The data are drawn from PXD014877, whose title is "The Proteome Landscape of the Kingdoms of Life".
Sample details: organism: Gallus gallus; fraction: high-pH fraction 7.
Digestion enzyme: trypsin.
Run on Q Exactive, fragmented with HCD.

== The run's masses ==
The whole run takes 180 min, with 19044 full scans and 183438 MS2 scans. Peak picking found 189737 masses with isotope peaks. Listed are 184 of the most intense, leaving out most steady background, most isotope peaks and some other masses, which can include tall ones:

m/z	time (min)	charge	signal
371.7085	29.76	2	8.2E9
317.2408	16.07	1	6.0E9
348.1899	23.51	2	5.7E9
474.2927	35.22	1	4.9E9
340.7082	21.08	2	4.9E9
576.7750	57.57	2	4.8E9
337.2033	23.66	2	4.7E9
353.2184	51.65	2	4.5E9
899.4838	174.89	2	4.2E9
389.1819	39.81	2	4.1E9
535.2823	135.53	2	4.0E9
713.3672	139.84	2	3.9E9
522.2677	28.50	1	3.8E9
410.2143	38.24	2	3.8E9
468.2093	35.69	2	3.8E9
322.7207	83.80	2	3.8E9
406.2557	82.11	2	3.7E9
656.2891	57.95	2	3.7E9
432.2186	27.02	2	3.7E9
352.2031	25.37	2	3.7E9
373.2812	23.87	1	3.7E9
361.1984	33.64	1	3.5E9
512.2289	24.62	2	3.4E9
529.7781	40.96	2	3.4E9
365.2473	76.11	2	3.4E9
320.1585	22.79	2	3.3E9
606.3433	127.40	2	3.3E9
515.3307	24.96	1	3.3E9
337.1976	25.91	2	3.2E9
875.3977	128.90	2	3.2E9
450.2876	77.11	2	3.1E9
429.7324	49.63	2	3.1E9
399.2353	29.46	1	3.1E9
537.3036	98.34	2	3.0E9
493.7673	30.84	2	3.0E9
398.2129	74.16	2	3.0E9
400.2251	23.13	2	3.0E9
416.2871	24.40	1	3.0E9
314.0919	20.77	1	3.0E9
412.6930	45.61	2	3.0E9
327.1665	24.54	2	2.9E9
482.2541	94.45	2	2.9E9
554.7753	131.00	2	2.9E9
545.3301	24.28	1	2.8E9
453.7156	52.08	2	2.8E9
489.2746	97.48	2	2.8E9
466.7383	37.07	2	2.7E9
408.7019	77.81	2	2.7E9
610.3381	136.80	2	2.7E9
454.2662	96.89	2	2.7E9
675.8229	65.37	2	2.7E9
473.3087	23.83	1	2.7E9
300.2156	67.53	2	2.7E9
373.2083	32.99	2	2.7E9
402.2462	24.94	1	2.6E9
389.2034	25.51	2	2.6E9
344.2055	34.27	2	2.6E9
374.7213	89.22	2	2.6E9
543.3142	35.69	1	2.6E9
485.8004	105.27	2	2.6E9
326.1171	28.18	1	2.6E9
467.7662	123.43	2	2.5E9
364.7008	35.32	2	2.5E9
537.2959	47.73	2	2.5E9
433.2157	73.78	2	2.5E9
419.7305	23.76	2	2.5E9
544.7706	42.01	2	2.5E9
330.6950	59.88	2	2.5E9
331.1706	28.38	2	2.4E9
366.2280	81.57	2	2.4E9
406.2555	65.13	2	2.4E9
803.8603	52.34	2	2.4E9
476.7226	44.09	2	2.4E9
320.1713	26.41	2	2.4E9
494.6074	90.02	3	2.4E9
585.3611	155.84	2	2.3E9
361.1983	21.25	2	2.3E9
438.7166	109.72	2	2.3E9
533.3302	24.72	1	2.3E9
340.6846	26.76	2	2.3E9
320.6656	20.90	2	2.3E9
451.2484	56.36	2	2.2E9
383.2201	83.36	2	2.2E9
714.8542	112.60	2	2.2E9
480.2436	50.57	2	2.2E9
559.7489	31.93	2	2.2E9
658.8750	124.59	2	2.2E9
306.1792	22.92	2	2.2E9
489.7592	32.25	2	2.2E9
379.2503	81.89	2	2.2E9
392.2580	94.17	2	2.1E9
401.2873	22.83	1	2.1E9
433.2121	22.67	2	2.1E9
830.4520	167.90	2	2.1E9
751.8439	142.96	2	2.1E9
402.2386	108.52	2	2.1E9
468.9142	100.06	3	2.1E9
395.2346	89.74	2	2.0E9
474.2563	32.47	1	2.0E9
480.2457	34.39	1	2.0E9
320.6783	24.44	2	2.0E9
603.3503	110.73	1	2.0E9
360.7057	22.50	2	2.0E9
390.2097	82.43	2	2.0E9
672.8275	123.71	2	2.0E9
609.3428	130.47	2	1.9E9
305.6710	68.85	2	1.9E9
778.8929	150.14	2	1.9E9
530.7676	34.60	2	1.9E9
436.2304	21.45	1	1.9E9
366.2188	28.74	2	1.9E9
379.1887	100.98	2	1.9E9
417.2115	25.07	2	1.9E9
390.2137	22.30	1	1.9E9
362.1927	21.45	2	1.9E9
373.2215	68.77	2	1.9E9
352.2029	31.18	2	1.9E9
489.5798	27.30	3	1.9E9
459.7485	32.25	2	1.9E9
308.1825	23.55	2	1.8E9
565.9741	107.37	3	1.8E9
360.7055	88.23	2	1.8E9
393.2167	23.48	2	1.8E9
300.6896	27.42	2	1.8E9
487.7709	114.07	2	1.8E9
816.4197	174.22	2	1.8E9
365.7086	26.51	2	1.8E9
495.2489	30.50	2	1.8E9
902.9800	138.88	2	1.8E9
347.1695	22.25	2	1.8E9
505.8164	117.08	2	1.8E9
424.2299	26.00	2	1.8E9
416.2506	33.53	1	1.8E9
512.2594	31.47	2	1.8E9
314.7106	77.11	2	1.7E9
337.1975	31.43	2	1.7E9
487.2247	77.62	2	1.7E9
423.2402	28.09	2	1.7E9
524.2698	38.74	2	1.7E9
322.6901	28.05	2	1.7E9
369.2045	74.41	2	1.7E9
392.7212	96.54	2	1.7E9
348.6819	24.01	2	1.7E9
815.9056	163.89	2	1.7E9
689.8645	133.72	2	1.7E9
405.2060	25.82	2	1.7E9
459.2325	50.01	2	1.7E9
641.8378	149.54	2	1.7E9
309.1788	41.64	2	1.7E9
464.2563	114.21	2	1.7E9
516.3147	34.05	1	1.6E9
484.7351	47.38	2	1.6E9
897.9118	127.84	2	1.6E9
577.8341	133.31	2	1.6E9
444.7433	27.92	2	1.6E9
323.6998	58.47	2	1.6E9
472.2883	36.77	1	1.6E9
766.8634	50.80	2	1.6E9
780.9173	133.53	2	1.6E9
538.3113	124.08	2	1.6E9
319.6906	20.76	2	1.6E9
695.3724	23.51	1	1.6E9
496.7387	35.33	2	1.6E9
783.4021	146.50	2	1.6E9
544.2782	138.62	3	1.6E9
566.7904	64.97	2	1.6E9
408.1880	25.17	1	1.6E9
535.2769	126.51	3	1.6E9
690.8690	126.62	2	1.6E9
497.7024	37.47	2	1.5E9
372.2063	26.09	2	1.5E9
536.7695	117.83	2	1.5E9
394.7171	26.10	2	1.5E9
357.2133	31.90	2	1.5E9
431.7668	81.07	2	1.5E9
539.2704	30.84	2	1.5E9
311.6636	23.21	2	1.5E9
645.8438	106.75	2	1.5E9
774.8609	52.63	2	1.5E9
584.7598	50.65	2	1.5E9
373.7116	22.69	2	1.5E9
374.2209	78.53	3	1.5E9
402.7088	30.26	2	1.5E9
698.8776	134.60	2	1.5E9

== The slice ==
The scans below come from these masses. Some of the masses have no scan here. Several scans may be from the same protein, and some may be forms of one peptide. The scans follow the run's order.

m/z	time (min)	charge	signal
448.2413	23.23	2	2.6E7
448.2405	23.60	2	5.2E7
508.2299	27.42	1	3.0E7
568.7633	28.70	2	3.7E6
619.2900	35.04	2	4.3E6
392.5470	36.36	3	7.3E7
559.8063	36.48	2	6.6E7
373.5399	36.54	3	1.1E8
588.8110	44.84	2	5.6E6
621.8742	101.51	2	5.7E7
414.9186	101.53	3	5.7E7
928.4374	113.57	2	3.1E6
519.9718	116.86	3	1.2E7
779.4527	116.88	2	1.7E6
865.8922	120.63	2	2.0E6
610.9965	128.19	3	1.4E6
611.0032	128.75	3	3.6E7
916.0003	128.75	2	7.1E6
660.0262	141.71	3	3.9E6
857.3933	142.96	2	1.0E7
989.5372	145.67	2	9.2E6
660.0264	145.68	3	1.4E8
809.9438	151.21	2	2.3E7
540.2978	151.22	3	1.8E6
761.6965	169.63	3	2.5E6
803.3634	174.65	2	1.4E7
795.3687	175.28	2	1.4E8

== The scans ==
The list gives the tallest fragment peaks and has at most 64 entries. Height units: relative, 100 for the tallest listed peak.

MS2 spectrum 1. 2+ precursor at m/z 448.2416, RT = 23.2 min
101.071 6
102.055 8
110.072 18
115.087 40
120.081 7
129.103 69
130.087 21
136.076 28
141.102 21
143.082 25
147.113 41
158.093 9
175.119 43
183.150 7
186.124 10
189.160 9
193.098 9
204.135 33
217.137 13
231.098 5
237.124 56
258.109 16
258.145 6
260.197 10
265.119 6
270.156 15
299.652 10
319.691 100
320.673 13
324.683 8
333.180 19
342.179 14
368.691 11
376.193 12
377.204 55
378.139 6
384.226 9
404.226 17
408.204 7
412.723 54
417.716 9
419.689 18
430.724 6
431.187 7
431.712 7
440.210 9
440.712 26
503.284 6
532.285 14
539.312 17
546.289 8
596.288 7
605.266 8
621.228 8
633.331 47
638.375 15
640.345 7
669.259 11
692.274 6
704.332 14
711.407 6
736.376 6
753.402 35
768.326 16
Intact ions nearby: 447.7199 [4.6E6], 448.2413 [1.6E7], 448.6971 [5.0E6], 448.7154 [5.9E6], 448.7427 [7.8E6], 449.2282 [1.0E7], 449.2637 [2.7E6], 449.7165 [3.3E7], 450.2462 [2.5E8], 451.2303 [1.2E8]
Peak annotations: immonium H at 110.072, a2 at 115.087, b2 at 143.082, y1-NH3 at 158.093, y1 at 175.119, b3 at 258.109, y4(2+) at 270.156, y5(2+) at 319.691, y6-NH3(2+) at 368.691, y6(2+) at 377.204, y7(2+) at 412.723, y5 at 638.375, y6-NH3 at 736.376, y6 at 753.402
Suggested sequence: AADVH[Carbamidomethyl]AVR
Assignment confidence: 0.70
Other candidates: none in contention
Protein: Pyruvate kinase PKM (PKM, P00548), if the peptide is right

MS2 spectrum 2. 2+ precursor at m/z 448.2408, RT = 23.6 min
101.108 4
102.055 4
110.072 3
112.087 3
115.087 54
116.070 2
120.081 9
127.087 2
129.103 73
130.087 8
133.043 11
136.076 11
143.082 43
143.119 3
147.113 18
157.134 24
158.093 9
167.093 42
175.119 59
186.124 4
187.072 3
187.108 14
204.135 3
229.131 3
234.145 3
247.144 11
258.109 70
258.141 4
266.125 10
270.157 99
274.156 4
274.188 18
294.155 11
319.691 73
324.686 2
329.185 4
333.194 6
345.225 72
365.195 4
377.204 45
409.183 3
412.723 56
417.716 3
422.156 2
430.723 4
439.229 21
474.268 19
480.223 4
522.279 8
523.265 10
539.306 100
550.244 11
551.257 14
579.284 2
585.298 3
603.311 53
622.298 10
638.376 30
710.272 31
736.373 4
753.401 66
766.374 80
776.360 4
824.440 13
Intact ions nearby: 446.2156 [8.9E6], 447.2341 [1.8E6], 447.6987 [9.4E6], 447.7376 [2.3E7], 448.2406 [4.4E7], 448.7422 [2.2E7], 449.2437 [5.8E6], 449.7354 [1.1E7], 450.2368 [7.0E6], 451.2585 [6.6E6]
Peak annotations: immonium H at 110.072, immonium R-NH3 at 112.087, a2 at 115.087, b2 at 143.082, y1-NH3 at 158.093, y1 at 175.119, internal AD at 187.072, b3 at 258.109, internal H[Carbamidomethyl]A at 266.125, y4(2+) at 270.157, y2 at 274.188, internal VH[Carbamidomethyl] at 294.155, y5(2+) at 319.691, y3 at 345.225, internal VH[Carbamidomethyl]A at 365.195, y6(2+) at 377.204, internal DVH[Carbamidomethyl] at 409.183, y7(2+) at 412.723, internal ADVH[Carbamidomethyl] at 480.223, y4-NH3 at 522.279, a5 at 523.265, y4 at 539.306, b5 at 551.257, b6 at 622.298, y5 at 638.376, y6-NH3 at 736.373, y6 at 753.401, y7 at 824.440
Suggested sequence: AADVH[Carbamidomethyl]AVR
Assignment confidence: 0.90
Other candidates: none in contention
Protein: Pyruvate kinase PKM (PKM, P00548)

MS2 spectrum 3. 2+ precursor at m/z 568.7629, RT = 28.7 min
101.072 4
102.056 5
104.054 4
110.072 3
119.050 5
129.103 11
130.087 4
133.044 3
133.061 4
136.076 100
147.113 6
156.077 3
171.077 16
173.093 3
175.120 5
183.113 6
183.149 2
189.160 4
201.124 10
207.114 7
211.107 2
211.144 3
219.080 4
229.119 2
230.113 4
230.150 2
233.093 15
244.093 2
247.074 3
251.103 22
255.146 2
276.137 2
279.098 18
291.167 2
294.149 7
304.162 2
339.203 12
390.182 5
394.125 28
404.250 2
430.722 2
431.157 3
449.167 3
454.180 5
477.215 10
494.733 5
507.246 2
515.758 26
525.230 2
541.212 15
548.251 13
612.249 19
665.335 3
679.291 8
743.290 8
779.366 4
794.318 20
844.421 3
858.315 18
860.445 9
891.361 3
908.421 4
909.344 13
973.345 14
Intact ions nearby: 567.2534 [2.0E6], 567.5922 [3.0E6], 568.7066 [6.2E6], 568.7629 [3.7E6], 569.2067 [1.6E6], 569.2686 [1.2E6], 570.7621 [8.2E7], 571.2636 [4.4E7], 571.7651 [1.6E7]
Peak annotations: a1 at 102.056, immonium M at 104.054, y1-H2O at 129.103, y1-NH3 at 130.087, y1 at 147.113, a2 at 201.124, b2-H2O at 211.107, b2 at 229.119, y3 at 291.167, y4 at 404.250, y7 at 665.335, y8 at 779.366, y9-CH4SO at 844.421, y9 at 908.421
Suggested sequence: EVENGGM[Oxidation]LGSK
Assignment confidence: 0.75
Other candidates: none in contention
Protein: Pyruvate kinase PKM (PKM, P00548), if the peptide is right

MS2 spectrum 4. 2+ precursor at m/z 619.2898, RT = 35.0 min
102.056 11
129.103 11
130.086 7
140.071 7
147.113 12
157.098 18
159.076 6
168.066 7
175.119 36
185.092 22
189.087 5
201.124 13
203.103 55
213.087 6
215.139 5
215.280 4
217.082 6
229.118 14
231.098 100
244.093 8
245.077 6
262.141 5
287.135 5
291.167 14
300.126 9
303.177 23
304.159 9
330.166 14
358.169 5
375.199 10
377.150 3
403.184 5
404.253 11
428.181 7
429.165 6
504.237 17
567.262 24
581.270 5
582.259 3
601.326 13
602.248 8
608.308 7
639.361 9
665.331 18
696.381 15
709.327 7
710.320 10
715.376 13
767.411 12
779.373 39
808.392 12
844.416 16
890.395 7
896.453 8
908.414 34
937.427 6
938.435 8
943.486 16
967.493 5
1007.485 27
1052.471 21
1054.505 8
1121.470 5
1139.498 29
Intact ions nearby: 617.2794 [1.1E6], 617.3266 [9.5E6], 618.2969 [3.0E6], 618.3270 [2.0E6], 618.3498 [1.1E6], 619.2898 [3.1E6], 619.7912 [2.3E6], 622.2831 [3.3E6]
Peak annotations: immonium E at 102.056, y1-H2O at 129.103, y1-NH3 at 130.086, y1 at 147.113, internal EV-CO at 201.124, a2 at 203.103, b2-H2O at 213.087, internal EV at 229.118, b2 at 231.098, internal EN at 244.093, y3 at 291.167, b3 at 330.166, y4 at 404.253, y6 at 608.308, y7 at 665.331, y8-CH4SO at 715.376, y8 at 779.373, y9-CH4SO at 844.416, y9 at 908.414, y10-CH4SO at 943.486, y10 at 1007.485
Suggested sequence: TEVENGGM[Oxidation]LGSK
Assignment confidence: 0.99
Other candidates: none in contention
Protein: Pyruvate kinase PKM (PKM, P00548)

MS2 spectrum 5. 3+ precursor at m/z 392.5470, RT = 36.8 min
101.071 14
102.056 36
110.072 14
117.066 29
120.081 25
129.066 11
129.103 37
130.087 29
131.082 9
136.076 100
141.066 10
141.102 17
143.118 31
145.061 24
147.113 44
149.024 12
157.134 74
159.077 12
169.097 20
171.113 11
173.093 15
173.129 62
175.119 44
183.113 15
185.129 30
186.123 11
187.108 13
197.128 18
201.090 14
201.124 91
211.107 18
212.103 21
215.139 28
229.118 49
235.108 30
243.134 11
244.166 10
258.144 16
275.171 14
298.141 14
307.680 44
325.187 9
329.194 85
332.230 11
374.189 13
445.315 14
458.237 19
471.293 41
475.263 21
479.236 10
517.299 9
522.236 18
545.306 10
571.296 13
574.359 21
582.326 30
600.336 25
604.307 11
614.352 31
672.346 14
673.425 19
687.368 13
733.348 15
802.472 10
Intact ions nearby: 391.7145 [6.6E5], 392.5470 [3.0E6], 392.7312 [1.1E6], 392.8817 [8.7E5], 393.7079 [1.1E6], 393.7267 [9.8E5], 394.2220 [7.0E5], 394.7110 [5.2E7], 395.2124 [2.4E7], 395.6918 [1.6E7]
Peak annotations: immonium E at 102.056, a2 at 117.066, y1-H2O at 129.103, y1-NH3 at 130.087, b2 at 145.061, y1 at 147.113, y2 at 332.230, y3 at 445.315, y4 at 574.359, y5 at 673.425, y6 at 802.472
Suggested sequence: GSGTAEVELK[Carbamidomethyl]K
Assignment confidence: 0.40
Other candidates: none in contention
Protein: Pyruvate kinase PKM (PKM, P00548), if the peptide is right

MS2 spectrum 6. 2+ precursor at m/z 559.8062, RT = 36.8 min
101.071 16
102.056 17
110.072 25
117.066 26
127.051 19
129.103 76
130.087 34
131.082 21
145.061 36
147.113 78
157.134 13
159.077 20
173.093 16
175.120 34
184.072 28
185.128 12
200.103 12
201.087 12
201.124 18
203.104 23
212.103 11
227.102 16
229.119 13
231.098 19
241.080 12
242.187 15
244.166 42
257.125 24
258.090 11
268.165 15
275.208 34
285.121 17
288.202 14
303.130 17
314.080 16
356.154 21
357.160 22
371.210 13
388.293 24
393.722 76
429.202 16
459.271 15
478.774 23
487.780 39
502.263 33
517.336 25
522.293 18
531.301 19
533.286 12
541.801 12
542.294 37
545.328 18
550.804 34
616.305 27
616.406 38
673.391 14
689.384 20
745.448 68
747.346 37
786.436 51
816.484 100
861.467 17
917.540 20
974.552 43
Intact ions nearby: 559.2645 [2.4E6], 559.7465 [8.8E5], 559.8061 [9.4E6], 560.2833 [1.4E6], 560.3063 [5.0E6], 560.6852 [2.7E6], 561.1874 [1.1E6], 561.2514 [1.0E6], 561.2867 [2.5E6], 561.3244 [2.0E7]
Peak annotations: immonium E at 102.056, a2 at 117.066, b2-H2O at 127.051, y1-H2O at 129.103, y1-NH3 at 130.087, internal GT-CO at 131.082, b2 at 145.061, y1 at 147.113, internal GT at 159.077, internal TA at 173.093, b3-H2O at 184.072, internal AE at 201.087, internal EV-CO at 201.124, internal EV at 229.119, internal LK at 242.187, y2 at 275.208, b4-H2O at 285.121, b4 at 303.130, b5-H2O at 356.154, y3 at 388.293, internal AEVE at 429.202, y8(2+) at 459.271, y9-H2O(2+) at 478.774, y9(2+) at 487.780, y4 at 517.336, y10-H2O(2+) at 522.293, y10(2+) at 531.301, p-H2O(2+) at 550.804, y5 at 616.406, y6 at 745.448, y7 at 816.484, y8 at 917.540, y9 at 974.552
Suggested sequence: GSGTAEVELKK
Assignment confidence: 0.99
Other candidates: none in contention
Protein: Pyruvate kinase PKM (PKM, P00548)

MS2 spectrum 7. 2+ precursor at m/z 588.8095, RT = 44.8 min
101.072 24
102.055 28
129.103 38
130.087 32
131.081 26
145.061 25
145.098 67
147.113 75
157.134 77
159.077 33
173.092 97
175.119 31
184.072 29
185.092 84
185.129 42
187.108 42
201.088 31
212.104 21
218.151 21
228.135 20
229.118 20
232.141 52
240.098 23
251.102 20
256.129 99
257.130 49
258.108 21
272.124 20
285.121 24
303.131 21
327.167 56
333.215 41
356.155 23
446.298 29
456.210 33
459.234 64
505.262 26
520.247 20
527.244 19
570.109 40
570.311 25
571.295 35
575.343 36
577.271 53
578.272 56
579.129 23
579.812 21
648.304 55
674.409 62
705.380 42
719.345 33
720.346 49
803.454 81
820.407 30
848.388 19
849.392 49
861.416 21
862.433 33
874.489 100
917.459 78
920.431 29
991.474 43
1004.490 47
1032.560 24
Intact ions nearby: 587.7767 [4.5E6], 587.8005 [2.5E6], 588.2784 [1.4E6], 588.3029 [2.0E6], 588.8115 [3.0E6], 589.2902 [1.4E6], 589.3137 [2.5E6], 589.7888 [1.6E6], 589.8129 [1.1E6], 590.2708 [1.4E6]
Compared with scan 6, this peptide measures about 58.01 Da heavier. Recurring here: that scan's b2, b4 and y1. Moved by the same mass: scan 6's y2 to 333.215, y3 to 446.298, y4 to 575.343, y5 to 674.409, y6 to 803.454.
Peak annotations: immonium E at 102.055, y1-H2O at 129.103, y1-NH3 at 130.087, b2 at 145.061, y1 at 147.113, b3-H2O at 184.072, b4-H2O at 285.121, b4 at 303.131, y2 at 333.215, b5-H2O at 356.155, y3 at 446.298, y4 at 575.343, y5 at 674.409, y6 at 803.454, y7 at 874.489, y9 at 1032.560
Suggested sequence: GSGTAEVELK[Carboxymethyl]K
Assignment confidence: 0.75
Other candidates: none in contention
Protein: Pyruvate kinase PKM (PKM, P00548), if the peptide is right

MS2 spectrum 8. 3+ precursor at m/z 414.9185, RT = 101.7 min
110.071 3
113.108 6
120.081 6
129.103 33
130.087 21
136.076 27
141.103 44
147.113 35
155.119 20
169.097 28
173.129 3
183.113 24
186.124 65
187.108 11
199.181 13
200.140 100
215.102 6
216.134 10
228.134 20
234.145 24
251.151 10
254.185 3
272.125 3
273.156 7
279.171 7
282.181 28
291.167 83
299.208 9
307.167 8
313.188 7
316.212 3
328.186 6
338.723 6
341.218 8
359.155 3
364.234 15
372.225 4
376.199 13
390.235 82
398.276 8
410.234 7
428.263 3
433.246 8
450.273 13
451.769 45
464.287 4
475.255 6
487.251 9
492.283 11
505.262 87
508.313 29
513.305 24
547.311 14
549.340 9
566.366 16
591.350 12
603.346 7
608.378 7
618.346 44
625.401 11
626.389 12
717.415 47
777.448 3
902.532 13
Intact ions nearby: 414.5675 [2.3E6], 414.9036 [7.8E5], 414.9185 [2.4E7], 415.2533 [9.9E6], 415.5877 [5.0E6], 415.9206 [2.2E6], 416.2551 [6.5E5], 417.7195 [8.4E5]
Peak annotations: y1-H2O at 129.103, y1-NH3 at 130.087, y1 at 147.113, y4-NH3(2+) at 187.108, a2 at 200.140, internal DV at 215.102, y2-H2O at 216.134, b2 at 228.134, y2 at 234.145, internal DVG at 272.125, y3-H2O at 273.156, y3 at 291.167, internal IK[Carbamidomethyl] at 299.208, internal VID at 328.186, b3 at 341.218, internal DVGS at 359.155, y4-H2O at 372.225, y4 at 390.235, internal IK[Carbamidomethyl]V at 398.276, y8(2+) at 451.769, y5-H2O at 487.251, y5 at 505.262, y9(2+) at 508.313, internal K[Carbamidomethyl]VID at 513.305, b5-NH3 at 608.378, y6 at 618.346, b5 at 625.401, y7 at 717.415, y8 at 902.532
Suggested sequence: NLIK[Carbamidomethyl]VIDVGSK
Assignment confidence: 0.90
Other candidates: none in contention
Protein: Pyruvate kinase PKM (PKM, P00548)

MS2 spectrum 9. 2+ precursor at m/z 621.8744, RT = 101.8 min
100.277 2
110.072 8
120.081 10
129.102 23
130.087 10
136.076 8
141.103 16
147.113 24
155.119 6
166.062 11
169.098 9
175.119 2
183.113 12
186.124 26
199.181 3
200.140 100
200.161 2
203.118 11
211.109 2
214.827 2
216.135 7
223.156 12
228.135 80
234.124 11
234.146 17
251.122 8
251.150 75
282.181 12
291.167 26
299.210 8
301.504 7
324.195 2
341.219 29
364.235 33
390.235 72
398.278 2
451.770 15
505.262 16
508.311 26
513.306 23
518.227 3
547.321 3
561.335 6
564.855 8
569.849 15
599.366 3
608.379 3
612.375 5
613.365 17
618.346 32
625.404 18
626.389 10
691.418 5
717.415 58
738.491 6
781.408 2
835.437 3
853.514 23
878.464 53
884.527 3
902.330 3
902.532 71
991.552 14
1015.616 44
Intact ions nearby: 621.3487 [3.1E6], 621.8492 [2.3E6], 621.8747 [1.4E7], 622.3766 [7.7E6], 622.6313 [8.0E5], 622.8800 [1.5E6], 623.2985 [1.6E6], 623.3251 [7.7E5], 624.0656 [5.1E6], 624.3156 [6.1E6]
Same neutral mass as scan 8, at another charge and at about the same time. Recurring here: scan 8's y3, y4, y5, y6, y7, y8, y8(2+) and y9(2+).
Peak annotations: y1-H2O at 129.102, y1-NH3 at 130.087, y1 at 147.113, a2 at 200.140, b2-NH3 at 211.109, y2-H2O at 216.135, b2 at 228.135, y2 at 234.146, y3 at 291.167, internal IK[Carbamidomethyl] at 299.210, b3-NH3 at 324.195, b3 at 341.219, y4 at 390.235, internal IK[Carbamidomethyl]V at 398.278, y8(2+) at 451.770, y5 at 505.262, y9(2+) at 508.311, internal K[Carbamidomethyl]VID at 513.306, y10(2+) at 564.855, b5-NH3 at 608.379, p-NH3(2+) at 613.365, y6 at 618.346, b5 at 625.404, y7 at 717.415, b6 at 738.491, b7 at 853.514, y8-H2O at 884.527, y8 at 902.532, y9 at 1015.616
Suggested sequence: NLIK[Carbamidomethyl]VIDVGSK
Assignment confidence: 0.90
Other candidates: none in contention
Protein: Pyruvate kinase PKM (PKM, P00548)

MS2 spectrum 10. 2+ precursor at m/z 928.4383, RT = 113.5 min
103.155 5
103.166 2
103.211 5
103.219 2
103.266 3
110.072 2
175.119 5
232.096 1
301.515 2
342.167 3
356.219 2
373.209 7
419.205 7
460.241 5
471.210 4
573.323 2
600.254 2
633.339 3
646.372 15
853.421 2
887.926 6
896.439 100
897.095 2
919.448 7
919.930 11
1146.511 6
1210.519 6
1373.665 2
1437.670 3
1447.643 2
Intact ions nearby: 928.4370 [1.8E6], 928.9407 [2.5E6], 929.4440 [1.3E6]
Peak annotations: y1 at 175.119, b3 at 419.205, y9(2+) at 460.241, y6 at 646.372, p-CH4SO(2+) at 896.439, p-NH3(2+) at 919.930, b10-CH4SO at 1146.511, y13 at 1437.670
Suggested sequence: RFDEIM[Oxidation]EASDGIMVAR
Assignment confidence: 0.90
Other candidates: none in contention
Protein: Pyruvate kinase PKM (PKM, P00548)

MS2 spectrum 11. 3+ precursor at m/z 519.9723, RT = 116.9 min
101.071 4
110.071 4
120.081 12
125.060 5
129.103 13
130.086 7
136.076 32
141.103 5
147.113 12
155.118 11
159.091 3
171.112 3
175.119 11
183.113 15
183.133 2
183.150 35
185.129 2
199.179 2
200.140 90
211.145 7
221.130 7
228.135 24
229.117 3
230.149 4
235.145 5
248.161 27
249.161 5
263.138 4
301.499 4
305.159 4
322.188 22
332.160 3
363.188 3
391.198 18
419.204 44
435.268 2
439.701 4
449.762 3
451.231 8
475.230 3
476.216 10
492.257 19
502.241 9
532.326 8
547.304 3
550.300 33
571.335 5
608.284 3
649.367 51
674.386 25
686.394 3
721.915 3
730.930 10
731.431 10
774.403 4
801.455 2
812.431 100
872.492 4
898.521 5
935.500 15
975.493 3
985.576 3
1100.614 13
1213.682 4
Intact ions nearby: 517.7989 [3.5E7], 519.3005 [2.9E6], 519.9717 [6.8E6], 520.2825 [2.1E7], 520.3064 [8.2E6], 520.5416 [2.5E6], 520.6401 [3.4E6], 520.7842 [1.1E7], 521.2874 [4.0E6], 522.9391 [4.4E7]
Peak annotations: y1-H2O at 129.103, y1-NH3 at 130.086, immonium Y at 136.076, y1 at 147.113, a2 at 183.150, b2 at 211.145, y2-H2O at 230.149, y2 at 248.161, y6-NH3(2+) at 322.188, y3 at 363.188, b8(2+) at 449.762, y5 at 547.304, y12(2+) at 674.386, y13(2+) at 730.930, y7 at 731.431, b8 at 898.521
Suggested sequence: PITYRPVAIALDTK
Assignment confidence: 0.99
Other candidates: none in contention
Protein: Pyruvate kinase PKM (PKM, P00548)

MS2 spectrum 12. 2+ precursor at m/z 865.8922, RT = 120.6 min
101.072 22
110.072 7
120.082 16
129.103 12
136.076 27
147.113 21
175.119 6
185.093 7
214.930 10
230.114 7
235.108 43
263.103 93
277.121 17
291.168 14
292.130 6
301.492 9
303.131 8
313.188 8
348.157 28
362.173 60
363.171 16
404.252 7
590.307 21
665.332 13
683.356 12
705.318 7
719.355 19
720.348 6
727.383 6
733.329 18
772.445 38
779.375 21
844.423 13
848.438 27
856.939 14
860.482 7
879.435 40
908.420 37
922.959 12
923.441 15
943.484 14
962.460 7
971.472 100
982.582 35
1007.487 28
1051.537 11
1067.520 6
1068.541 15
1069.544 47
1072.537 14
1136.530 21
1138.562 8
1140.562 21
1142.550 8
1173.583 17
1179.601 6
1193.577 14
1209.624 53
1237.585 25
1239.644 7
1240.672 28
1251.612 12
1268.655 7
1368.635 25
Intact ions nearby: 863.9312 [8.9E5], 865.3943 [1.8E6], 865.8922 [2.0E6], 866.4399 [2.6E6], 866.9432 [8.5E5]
Peak annotations: immonium F at 120.082, y1-H2O at 129.103, y1 at 147.113, a2 at 235.108, b2 at 263.103, y3 at 291.168, b3 at 362.173, y4 at 404.252, y7 at 665.332, y8 at 779.375, y9-CH4SO at 844.423, y9 at 908.420, y10-CH4SO at 943.484, y10 at 1007.487, y11-CH4SO at 1072.537, y11 at 1136.530, y12-CH4SO at 1173.583, y12 at 1237.585
Suggested sequence: DFVMTEVENGGM[Oxidation]LGSK with an M+1 precursor
Assignment confidence: 0.99
Other candidates: none in contention
Protein: Pyruvate kinase PKM (PKM, P00548)

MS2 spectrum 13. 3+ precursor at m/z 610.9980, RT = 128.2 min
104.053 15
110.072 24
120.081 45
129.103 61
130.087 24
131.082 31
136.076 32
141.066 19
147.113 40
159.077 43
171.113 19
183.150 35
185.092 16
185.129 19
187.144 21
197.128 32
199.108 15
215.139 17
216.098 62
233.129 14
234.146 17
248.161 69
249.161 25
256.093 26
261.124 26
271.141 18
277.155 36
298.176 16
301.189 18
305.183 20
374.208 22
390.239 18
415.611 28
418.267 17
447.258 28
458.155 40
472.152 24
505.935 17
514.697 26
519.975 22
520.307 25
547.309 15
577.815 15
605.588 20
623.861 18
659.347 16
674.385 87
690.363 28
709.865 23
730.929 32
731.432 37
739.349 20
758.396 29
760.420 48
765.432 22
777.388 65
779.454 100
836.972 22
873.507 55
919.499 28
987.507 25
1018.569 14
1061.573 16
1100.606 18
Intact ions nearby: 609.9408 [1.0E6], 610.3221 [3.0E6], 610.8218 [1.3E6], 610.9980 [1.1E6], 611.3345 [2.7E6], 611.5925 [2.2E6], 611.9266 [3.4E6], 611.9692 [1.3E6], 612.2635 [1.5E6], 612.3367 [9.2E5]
Against scan 11, the neutral mass is about 273.08 Da heavier. Shared peaks include that scan's y1, y2, y5, y7, y12(2+) and y13(2+).
Peak annotations: y1-H2O at 129.103, y1-NH3 at 130.087, a2 at 131.082, immonium Y at 136.076, b2-H2O at 141.066, y1 at 147.113, b2 at 159.077, y2 at 248.161, b3-H2O at 256.093, y14(3+) at 519.975, y14(3+)+i at 520.307, y5 at 547.309, y11(2+) at 623.861, y12(2+) at 674.385, y13(2+) at 730.929, y7 at 731.432, y14(2+) at 779.454, y15(2+) at 836.972
Suggested sequence: ASDPITYRPVAIALDTK
Assignment confidence: 0.90
Other candidates: none in contention
Protein: Pyruvate kinase PKM (PKM, P00548)

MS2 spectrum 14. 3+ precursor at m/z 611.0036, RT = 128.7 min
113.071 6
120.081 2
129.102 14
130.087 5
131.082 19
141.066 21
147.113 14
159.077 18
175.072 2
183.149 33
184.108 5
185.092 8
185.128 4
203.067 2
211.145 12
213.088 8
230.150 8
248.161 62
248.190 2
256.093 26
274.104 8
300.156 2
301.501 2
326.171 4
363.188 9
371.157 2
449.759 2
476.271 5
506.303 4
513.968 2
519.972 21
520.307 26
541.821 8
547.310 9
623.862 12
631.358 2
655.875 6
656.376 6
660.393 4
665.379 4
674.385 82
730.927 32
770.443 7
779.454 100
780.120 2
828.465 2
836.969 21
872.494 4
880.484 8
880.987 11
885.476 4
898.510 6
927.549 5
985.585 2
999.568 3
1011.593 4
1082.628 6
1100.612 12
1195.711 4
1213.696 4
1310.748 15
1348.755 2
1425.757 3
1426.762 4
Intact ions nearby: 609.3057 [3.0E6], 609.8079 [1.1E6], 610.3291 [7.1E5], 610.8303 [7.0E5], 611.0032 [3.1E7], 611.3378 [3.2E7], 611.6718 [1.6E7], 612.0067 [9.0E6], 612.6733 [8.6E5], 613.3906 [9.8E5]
The same precursor as scan 13. The peaks in common include scan 13's y2, y5, y11(2+), y12(2+), y13(2+), y14(2+), y14(3+) and y15(2+).
Peak annotations: y1-H2O at 129.102, y1-NH3 at 130.087, a2 at 131.082, b2-H2O at 141.066, y1 at 147.113, b2 at 159.077, internal SD-CO at 175.072, internal PI-CO at 183.149, internal DP-CO at 185.092, internal AI at 185.128, internal SD at 203.067, internal PI at 211.145, internal DP at 213.088, y2-H2O at 230.150, y2 at 248.161, b3-H2O at 256.093, b3 at 274.104, internal ALD at 300.156, internal DPI at 326.171, y3 at 363.188, b4 at 371.157, y4 at 476.271, y14(3+) at 519.972, y14(3+)+i at 520.307, y5 at 547.310, y11(2+) at 623.862, internal PITYR at 631.358, y6 at 660.393, y12-H2O(2+) at 665.379, y12(2+) at 674.385, y13(2+) at 730.927, y14-H2O(2+) at 770.443, y14(2+) at 779.454, y15(2+) at 836.969, y16(2+) at 880.484, y16(2+)+i at 880.987, y9 at 927.549
Suggested sequence: ASDPITYRPVAIALDTK
Assignment confidence: 0.99
Other candidates: none in contention
Protein: Pyruvate kinase PKM (PKM, P00548)

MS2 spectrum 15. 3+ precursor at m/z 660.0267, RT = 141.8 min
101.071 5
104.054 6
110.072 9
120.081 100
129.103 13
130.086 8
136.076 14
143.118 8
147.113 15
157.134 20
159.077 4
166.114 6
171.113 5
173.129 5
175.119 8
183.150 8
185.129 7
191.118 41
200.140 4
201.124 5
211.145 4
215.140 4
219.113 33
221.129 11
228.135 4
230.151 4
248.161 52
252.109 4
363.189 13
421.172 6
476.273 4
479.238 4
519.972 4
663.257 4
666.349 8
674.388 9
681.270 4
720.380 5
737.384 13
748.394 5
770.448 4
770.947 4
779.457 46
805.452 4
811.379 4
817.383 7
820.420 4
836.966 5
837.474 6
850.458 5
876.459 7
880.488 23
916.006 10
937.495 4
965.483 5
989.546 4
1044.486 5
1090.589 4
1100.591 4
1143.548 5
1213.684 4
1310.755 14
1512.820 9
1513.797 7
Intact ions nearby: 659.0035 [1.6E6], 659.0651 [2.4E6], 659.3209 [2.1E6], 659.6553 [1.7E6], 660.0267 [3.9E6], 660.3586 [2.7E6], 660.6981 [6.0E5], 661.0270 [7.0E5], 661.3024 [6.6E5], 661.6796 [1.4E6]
Relative to scan 14, the neutral mass is about 147.07 Da heavier. The peaks in common include that scan's y1, y2, y3, y4, y12(2+), y14(2+), y15(2+) and y16(2+). Moved by the same mass: that scan's b3 to 421.172 (b4 here).
Peak annotations: immonium F at 120.081, y1-H2O at 129.103, y1-NH3 at 130.086, immonium Y at 136.076, internal VA-CO at 143.118, y1 at 147.113, internal AI-CO at 157.134, internal AS at 159.077, internal VA at 171.113, internal PI-CO at 183.150, internal AI at 185.129, a2 at 191.118, internal PI at 211.145, internal IT at 215.140, b2 at 219.113, y2-H2O at 230.151, y2 at 248.161, y3 at 363.189, b4 at 421.172, y4 at 476.273, y12(2+) at 674.388, y14-H2O(2+) at 770.448, y14-NH3(2+) at 770.947, y14(2+) at 779.457, y15(2+) at 836.966, y15(2+)+i at 837.474, y16(2+) at 880.488, y17(2+) at 916.006
Suggested sequence: FASDPITYRPVAIALDTK
Assignment confidence: 0.99
Other candidates: none in contention
Protein: Pyruvate kinase PKM (PKM, P00548)

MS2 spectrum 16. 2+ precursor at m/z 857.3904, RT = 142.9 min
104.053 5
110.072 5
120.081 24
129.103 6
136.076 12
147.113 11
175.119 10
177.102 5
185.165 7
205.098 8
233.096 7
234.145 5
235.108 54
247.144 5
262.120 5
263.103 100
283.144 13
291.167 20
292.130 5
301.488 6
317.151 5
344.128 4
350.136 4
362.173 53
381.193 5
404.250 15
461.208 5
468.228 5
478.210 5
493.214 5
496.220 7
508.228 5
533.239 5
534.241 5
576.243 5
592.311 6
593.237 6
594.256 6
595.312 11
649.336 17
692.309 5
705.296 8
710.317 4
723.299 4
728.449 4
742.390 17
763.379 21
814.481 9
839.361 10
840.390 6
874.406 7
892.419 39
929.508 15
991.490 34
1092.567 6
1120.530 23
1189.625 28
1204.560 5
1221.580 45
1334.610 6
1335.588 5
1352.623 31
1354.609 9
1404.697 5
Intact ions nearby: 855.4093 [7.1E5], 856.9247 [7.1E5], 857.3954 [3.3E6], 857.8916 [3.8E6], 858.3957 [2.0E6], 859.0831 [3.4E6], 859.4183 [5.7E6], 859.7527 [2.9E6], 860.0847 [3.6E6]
Against scan 4, this peptide measures about 476.20 Da heavier. Shared peaks include that scan's y1, y3 and y4.
Peak annotations: immonium M at 104.053, immonium F at 120.081, y1-H2O at 129.103, y1 at 147.113, internal MT at 233.096, y2 at 234.145, a2 at 235.108, internal FV at 247.144, b2 at 263.103, y3 at 291.167, b3 at 362.173, y4 at 404.250, internal VMTE at 461.208, b4 at 493.214, b5-H2O at 576.243, y6 at 592.311, b5 at 594.256, y7 at 649.336, b6-H2O at 705.296, b6 at 723.299, y8 at 763.379, y9-H2O at 874.406, y9 at 892.419, y10 at 991.490, y11 at 1120.530, y12-NH3 at 1204.560, y12 at 1221.580, y13-H2O at 1334.610, y13-NH3 at 1335.588, y13 at 1352.623
Suggested sequence: DFVMTEVENGGMLGSK
Assignment confidence: 0.90
Other candidates: none in contention
Protein: Pyruvate kinase PKM (PKM, P00548)

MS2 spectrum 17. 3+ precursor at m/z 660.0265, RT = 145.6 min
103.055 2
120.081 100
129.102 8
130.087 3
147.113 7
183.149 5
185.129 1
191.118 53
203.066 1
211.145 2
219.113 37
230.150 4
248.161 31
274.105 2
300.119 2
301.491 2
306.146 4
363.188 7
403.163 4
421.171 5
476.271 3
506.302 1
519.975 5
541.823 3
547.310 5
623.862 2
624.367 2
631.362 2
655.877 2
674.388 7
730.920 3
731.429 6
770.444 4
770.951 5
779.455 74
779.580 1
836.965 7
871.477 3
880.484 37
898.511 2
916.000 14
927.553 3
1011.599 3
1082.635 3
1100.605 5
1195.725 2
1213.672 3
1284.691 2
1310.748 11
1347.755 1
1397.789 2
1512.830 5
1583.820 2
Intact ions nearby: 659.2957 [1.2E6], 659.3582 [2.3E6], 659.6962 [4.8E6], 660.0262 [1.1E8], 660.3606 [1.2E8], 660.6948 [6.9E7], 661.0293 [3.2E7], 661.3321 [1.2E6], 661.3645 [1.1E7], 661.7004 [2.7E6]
Same precursor as scan 15, but 4 min later. The peaks in common include that scan's y2, y3, y4, y12(2+), y14(2+), y15(2+), y16(2+) and y17(2+).
Peak annotations: immonium F at 120.081, y1-H2O at 129.102, y1-NH3 at 130.087, y1 at 147.113, internal PI-CO at 183.149, internal AI at 185.129, a2 at 191.118, internal SD at 203.066, internal PI at 211.145, b2 at 219.113, y2-H2O at 230.150, y2 at 248.161, internal ASD at 274.105, internal SDP at 300.119, b3 at 306.146, y3 at 363.188, b4-H2O at 403.163, b4 at 421.171, y4 at 476.271, y5 at 547.310, y11(2+) at 623.862, y11(2+)+i at 624.367, y12(2+) at 674.388, y13(2+) at 730.920, y7 at 731.429, y14-H2O(2+) at 770.444, y14-H2O(2+)+i at 770.951, y14(2+) at 779.455, y15(2+) at 836.965, y16-H2O(2+) at 871.477, y16(2+) at 880.484, y17(2+) at 916.000, y9 at 927.553, y12 at 1347.755
Suggested sequence: FASDPITYRPVAIALDTK
Assignment confidence: 0.99
Other candidates: none in contention
Protein: Pyruvate kinase PKM (PKM, P00548)

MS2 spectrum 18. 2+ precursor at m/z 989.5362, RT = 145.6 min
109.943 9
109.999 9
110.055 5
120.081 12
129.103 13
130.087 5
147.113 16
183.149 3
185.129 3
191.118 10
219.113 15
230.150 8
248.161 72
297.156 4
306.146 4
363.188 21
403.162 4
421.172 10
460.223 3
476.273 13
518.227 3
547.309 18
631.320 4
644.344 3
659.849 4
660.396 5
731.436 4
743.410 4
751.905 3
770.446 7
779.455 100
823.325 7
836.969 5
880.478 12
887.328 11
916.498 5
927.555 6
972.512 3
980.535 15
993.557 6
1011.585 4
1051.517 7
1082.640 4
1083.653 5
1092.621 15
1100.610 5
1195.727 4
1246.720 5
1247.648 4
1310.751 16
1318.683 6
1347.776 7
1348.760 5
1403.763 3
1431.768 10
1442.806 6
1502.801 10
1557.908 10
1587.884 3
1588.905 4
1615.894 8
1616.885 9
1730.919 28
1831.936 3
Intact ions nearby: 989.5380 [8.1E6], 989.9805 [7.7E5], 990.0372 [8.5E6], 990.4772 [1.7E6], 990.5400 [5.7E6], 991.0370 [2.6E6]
Same neutral mass as scan 17, at another charge and at about the same time. Recurring here: that scan's y4, y5, y7, y9, y12, y14(2+), y15(2+) and y16(2+).
Peak annotations: immonium F at 120.081, y1-H2O at 129.103, y1-NH3 at 130.087, y1 at 147.113, internal AI at 185.129, a2 at 191.118, b2 at 219.113, y2-H2O at 230.150, y2 at 248.161, b3 at 306.146, y3 at 363.188, b4-H2O at 403.162, b4 at 421.172, y4 at 476.273, b5 at 518.227, y5 at 547.309, b6 at 631.320, b12(2+) at 659.849, y6 at 660.396, y7 at 731.436, b14(2+) at 751.905, y14-H2O(2+) at 770.446, y14(2+) at 779.455, y15(2+) at 836.969, y16(2+) at 880.478, b17(2+) at 916.498, y9 at 927.555, p-H2O(2+) at 980.535, b9 at 1051.517, y10 at 1083.653, y11 at 1246.720, b11 at 1247.648, b12 at 1318.683, y12 at 1347.776, b13 at 1431.768, b14 at 1502.801, y14 at 1557.908, b15 at 1615.894, b15+i at 1616.885, b16 at 1730.919
Suggested sequence: FASDPITYRPVAIALDTK
Assignment confidence: 0.99
Other candidates: none in contention
Protein: Pyruvate kinase PKM (PKM, P00548)

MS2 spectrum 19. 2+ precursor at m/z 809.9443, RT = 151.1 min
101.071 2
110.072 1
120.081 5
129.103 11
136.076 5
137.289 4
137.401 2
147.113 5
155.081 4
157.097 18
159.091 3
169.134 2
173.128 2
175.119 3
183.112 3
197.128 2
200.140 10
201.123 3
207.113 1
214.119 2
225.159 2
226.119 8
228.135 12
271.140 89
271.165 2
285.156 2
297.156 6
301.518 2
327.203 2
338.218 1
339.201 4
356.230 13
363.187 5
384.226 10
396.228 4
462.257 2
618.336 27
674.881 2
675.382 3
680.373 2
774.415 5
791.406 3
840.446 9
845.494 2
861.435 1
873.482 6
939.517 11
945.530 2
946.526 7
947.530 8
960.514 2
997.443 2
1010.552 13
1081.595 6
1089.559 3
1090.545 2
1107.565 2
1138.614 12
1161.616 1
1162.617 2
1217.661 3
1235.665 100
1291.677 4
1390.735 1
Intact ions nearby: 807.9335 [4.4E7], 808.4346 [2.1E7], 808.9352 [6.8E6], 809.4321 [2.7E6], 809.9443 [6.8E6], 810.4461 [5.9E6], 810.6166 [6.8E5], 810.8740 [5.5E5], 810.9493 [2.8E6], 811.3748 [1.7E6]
Peak annotations: a2 at 129.103, y1 at 147.113, internal PG at 155.081, b2 at 157.097, internal NL-CO at 200.140, internal VN at 214.119, internal PGA at 226.119, internal NL at 228.135, b3 at 271.140, internal PGAA at 297.156, internal VNL at 327.203, internal LPGA at 339.201, a4 at 356.230, y3 at 363.187, b4 at 384.226, y4 at 462.257, y13(2+) at 618.336, y14(2+) at 674.881, y14(2+)+i at 675.382, b8 at 680.373, y8 at 840.446, y9 at 939.517, y10 at 1010.552, y11 at 1081.595, y12 at 1138.614, y13-H2O at 1217.661, y13 at 1235.665
Suggested sequence: GVNLPGAAVD[Dehydrated]LPAVSEK
Assignment confidence: 0.85
Other candidates: none in contention
Protein: Pyruvate kinase PKM (PKM, P00548)

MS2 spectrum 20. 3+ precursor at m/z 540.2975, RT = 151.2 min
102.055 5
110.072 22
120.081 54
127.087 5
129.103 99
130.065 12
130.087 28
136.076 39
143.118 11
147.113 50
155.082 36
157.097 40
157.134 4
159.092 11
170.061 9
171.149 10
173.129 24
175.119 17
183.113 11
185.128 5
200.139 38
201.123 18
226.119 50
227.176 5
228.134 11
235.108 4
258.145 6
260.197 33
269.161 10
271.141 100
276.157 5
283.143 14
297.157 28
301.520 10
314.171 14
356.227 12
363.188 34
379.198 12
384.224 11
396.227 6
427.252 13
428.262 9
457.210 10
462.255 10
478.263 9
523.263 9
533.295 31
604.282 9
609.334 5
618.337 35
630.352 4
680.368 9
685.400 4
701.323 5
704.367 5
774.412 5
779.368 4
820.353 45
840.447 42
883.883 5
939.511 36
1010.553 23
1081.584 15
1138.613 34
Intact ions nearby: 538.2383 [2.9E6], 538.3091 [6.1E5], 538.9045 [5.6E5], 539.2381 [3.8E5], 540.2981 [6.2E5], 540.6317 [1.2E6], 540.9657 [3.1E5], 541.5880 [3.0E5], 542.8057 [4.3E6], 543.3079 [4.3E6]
The same neutral mass as scan 19, at another charge and at about the same time. The peaks in common include that scan's y3, y4, y8, y9, y10, y11, y12 and y13(2+).
Peak annotations: immonium E at 102.055, internal PG-CO at 127.087, a2 at 129.103, y1-NH3 at 130.087, y1 at 147.113, internal PG at 155.082, b2 at 157.097, internal NL-CO at 200.139, internal PGA at 226.119, internal NL at 228.134, y2-H2O at 258.145, b3 at 271.141, y2 at 276.157, internal PGAA at 297.157, a4 at 356.227, y3 at 363.188, internal D[Dehydrated]LPA at 379.198, b4 at 384.224, internal PGAAV at 396.227, y4 at 462.255, y5 at 533.295, b7 at 609.334, y13(2+) at 618.337, y6 at 630.352, b8 at 680.368, y8 at 840.447, y9 at 939.511, y10 at 1010.553, y11 at 1081.584, y12 at 1138.613
Suggested sequence: GVNLPGAAVD[Dehydrated]LPAVSEK
Assignment confidence: 0.85
Other candidates: none in contention
Protein: Pyruvate kinase PKM (PKM, P00548)

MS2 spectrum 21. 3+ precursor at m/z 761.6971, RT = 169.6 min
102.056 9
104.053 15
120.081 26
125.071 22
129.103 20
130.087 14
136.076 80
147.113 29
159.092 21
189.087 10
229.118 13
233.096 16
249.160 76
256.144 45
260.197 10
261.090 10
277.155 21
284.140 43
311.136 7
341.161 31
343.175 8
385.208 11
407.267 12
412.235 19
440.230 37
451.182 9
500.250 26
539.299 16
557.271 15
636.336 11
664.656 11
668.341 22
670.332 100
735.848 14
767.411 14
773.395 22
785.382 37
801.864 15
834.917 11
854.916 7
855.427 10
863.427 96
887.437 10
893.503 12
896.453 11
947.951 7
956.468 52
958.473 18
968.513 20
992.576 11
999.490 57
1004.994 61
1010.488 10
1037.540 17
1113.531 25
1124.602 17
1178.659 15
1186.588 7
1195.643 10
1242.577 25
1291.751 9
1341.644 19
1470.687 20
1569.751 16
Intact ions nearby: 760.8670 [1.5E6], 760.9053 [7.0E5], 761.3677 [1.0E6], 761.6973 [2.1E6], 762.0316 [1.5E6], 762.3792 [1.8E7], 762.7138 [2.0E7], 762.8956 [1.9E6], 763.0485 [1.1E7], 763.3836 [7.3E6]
Peak annotations: immonium E at 102.056, immonium M at 104.053, y1-H2O at 129.103, y1-NH3 at 130.087, immonium Y at 136.076, y1 at 147.113, immonium W at 159.092, a2 at 233.096, y2 at 260.197, b2 at 261.090, y7 at 893.503, y8 at 992.576, y9 at 1178.659, y10 at 1291.751
Suggested sequence: MENC[Carbamidomethyl]DENVLWVDYKNLIK
Assignment confidence: 0.90
Other candidates: none in contention
Protein: Pyruvate kinase PKM (PKM, P00548)

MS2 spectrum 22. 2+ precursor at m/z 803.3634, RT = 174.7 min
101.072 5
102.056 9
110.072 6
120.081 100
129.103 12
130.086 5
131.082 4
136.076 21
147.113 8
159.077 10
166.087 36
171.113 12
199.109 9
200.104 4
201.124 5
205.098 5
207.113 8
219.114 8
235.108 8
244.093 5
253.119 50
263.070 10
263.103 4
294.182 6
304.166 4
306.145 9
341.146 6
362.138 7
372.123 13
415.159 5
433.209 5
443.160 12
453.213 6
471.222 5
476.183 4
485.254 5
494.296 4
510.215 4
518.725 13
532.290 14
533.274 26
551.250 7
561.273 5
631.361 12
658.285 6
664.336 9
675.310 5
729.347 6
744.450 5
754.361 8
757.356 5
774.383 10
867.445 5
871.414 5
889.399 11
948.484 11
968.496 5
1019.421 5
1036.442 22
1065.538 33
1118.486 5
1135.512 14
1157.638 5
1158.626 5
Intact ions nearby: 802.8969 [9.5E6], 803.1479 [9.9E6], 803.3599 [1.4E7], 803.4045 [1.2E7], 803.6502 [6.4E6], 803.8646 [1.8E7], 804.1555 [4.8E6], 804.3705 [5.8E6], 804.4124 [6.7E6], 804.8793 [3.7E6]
Peak annotations: immonium Q at 101.072, immonium E at 102.056, immonium F at 120.081, internal AS-CO at 131.082, internal AS at 159.077, y1 at 166.087, b2 at 205.098, internal FA at 219.114, y2-H2O at 235.108, y2 at 253.119, internal DM[Oxidation] at 263.070, b3 at 304.166, y3-H2O at 306.145, internal VDM[Oxidation] at 362.138, b4 at 433.209, y4-H2O at 453.213, y4 at 471.222, internal NVDM[Oxidation] at 476.183, a5 at 533.274, b5 at 561.273, b6-NH3 at 658.285, b6 at 675.310, b7-NH3 at 757.356, b7 at 774.383, b8 at 889.399, b9-NH3 at 1019.421, b9 at 1036.442, b10-NH3 at 1118.486, b10 at 1135.512
Suggested sequence: FGVEQNVDM[Oxidation]VFASF
Assignment confidence: 0.99
Other candidates: none in contention
Protein: Pyruvate kinase PKM (PKM, P00548)

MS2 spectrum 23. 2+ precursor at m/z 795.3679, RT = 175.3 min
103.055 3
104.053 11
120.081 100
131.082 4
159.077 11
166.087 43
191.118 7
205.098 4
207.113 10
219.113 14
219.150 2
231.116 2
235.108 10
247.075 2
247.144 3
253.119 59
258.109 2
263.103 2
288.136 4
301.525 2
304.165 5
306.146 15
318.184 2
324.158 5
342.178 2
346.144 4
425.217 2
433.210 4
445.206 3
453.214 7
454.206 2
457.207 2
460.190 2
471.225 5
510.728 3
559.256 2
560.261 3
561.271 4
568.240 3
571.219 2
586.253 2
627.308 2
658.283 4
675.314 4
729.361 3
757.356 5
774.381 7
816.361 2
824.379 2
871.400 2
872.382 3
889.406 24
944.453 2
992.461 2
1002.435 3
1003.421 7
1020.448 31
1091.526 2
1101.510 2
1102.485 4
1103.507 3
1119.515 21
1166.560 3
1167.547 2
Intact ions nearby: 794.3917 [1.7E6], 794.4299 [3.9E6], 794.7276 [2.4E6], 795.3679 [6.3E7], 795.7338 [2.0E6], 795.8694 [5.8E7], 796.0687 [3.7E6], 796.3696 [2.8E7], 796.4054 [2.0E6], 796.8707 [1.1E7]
Relative to scan 22, the neutral mass is about 15.99 Da lighter. Recurring here: that scan's b4, b5, b6, b7, b8, y1, y2 and y4. Moved by the same mass: scan 22's b9 to 1020.448, b10 to 1119.515.
Peak annotations: immonium M at 104.053, immonium F at 120.081, internal AS-CO at 131.082, internal AS at 159.077, y1 at 166.087, internal FA-CO at 191.118, b2 at 205.098, internal FA at 219.113, internal VF-CO at 219.150, internal MV at 231.116, y2-H2O at 235.108, internal DM at 247.075, internal VF at 247.144, y2 at 253.119, internal EQ at 258.109, b3 at 304.165, y3-H2O at 306.146, internal VFA at 318.184, y3 at 324.158, internal QNV at 342.178, internal VDM at 346.144, b4 at 433.210, y4-H2O at 453.214, internal QNVD at 457.207, internal NVDM at 460.190, y4 at 471.225, b5 at 561.271, b6-NH3 at 658.283, b6 at 675.314, b7-NH3 at 757.356, b7 at 774.381, y7 at 816.361, b8-H2O at 871.400, b8-NH3 at 872.382, b8 at 889.406, b9-H2O at 1002.435, b9-NH3 at 1003.421, b9 at 1020.448, a10 at 1091.526, b10-H2O at 1101.510, b10-NH3 at 1102.485, b10 at 1119.515
Suggested sequence: FGVEQNVDMVFASF
Assignment confidence: 0.99
Other candidates: none in contention
Protein: Pyruvate kinase PKM (PKM, P00548)

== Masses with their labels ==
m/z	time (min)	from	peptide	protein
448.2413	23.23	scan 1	AADVH[Carbamidomethyl]AVR (uncertain)	PKM, if the peptide is right
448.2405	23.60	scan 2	AADVH[Carbamidomethyl]AVR	PKM
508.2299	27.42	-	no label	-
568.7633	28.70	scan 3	EVENGGM[Oxidation]LGSK (uncertain)	PKM, if the peptide is right
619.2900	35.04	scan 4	TEVENGGM[Oxidation]LGSK	PKM
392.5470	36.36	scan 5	GSGTAEVELK[Carbamidomethyl]K (only a guess)	PKM, if the peptide is right
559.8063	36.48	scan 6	GSGTAEVELKK	PKM
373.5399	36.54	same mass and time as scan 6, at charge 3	GSGTAEVELKK	PKM
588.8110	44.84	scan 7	GSGTAEVELK[Carboxymethyl]K (uncertain)	PKM, if the peptide is right
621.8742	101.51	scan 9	NLIK[Carbamidomethyl]VIDVGSK	PKM
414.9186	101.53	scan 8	NLIK[Carbamidomethyl]VIDVGSK	PKM
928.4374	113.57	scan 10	RFDEIM[Oxidation]EASDGIMVAR	PKM
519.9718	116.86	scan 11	PITYRPVAIALDTK	PKM
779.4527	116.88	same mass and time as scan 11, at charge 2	PITYRPVAIALDTK	PKM
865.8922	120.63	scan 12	DFVMTEVENGGM[Oxidation]LGSK with an M+1 precursor	PKM
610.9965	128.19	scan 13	ASDPITYRPVAIALDTK	PKM
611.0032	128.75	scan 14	ASDPITYRPVAIALDTK	PKM
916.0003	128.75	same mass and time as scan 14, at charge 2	ASDPITYRPVAIALDTK	PKM
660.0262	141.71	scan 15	FASDPITYRPVAIALDTK	PKM
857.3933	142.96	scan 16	DFVMTEVENGGMLGSK	PKM
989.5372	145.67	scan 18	FASDPITYRPVAIALDTK	PKM
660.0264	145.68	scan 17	FASDPITYRPVAIALDTK	PKM
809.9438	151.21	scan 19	GVNLPGAAVD[Dehydrated]LPAVSEK	PKM
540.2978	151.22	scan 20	GVNLPGAAVD[Dehydrated]LPAVSEK	PKM
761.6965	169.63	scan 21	MENC[Carbamidomethyl]DENVLWVDYKNLIK	PKM
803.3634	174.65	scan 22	FGVEQNVDM[Oxidation]VFASF	PKM
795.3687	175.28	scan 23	FGVEQNVDMVFASF	PKM

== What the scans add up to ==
- Scans 2, 4, 6, 8, 9, 10, 11, 12, 13, 14, 15, 16, 17, 18, 19, 20, 21, 22 and 23: 12 peptides of Pyruvate kinase PKM (PKM, P00548). These scans cover residues 97-114, 125-135, 148-172, 190-205, 207-223, 230-243, 247-254 and 278-293 of its 530 residues. Scans 1, 3, 5 and 7 may belong here too.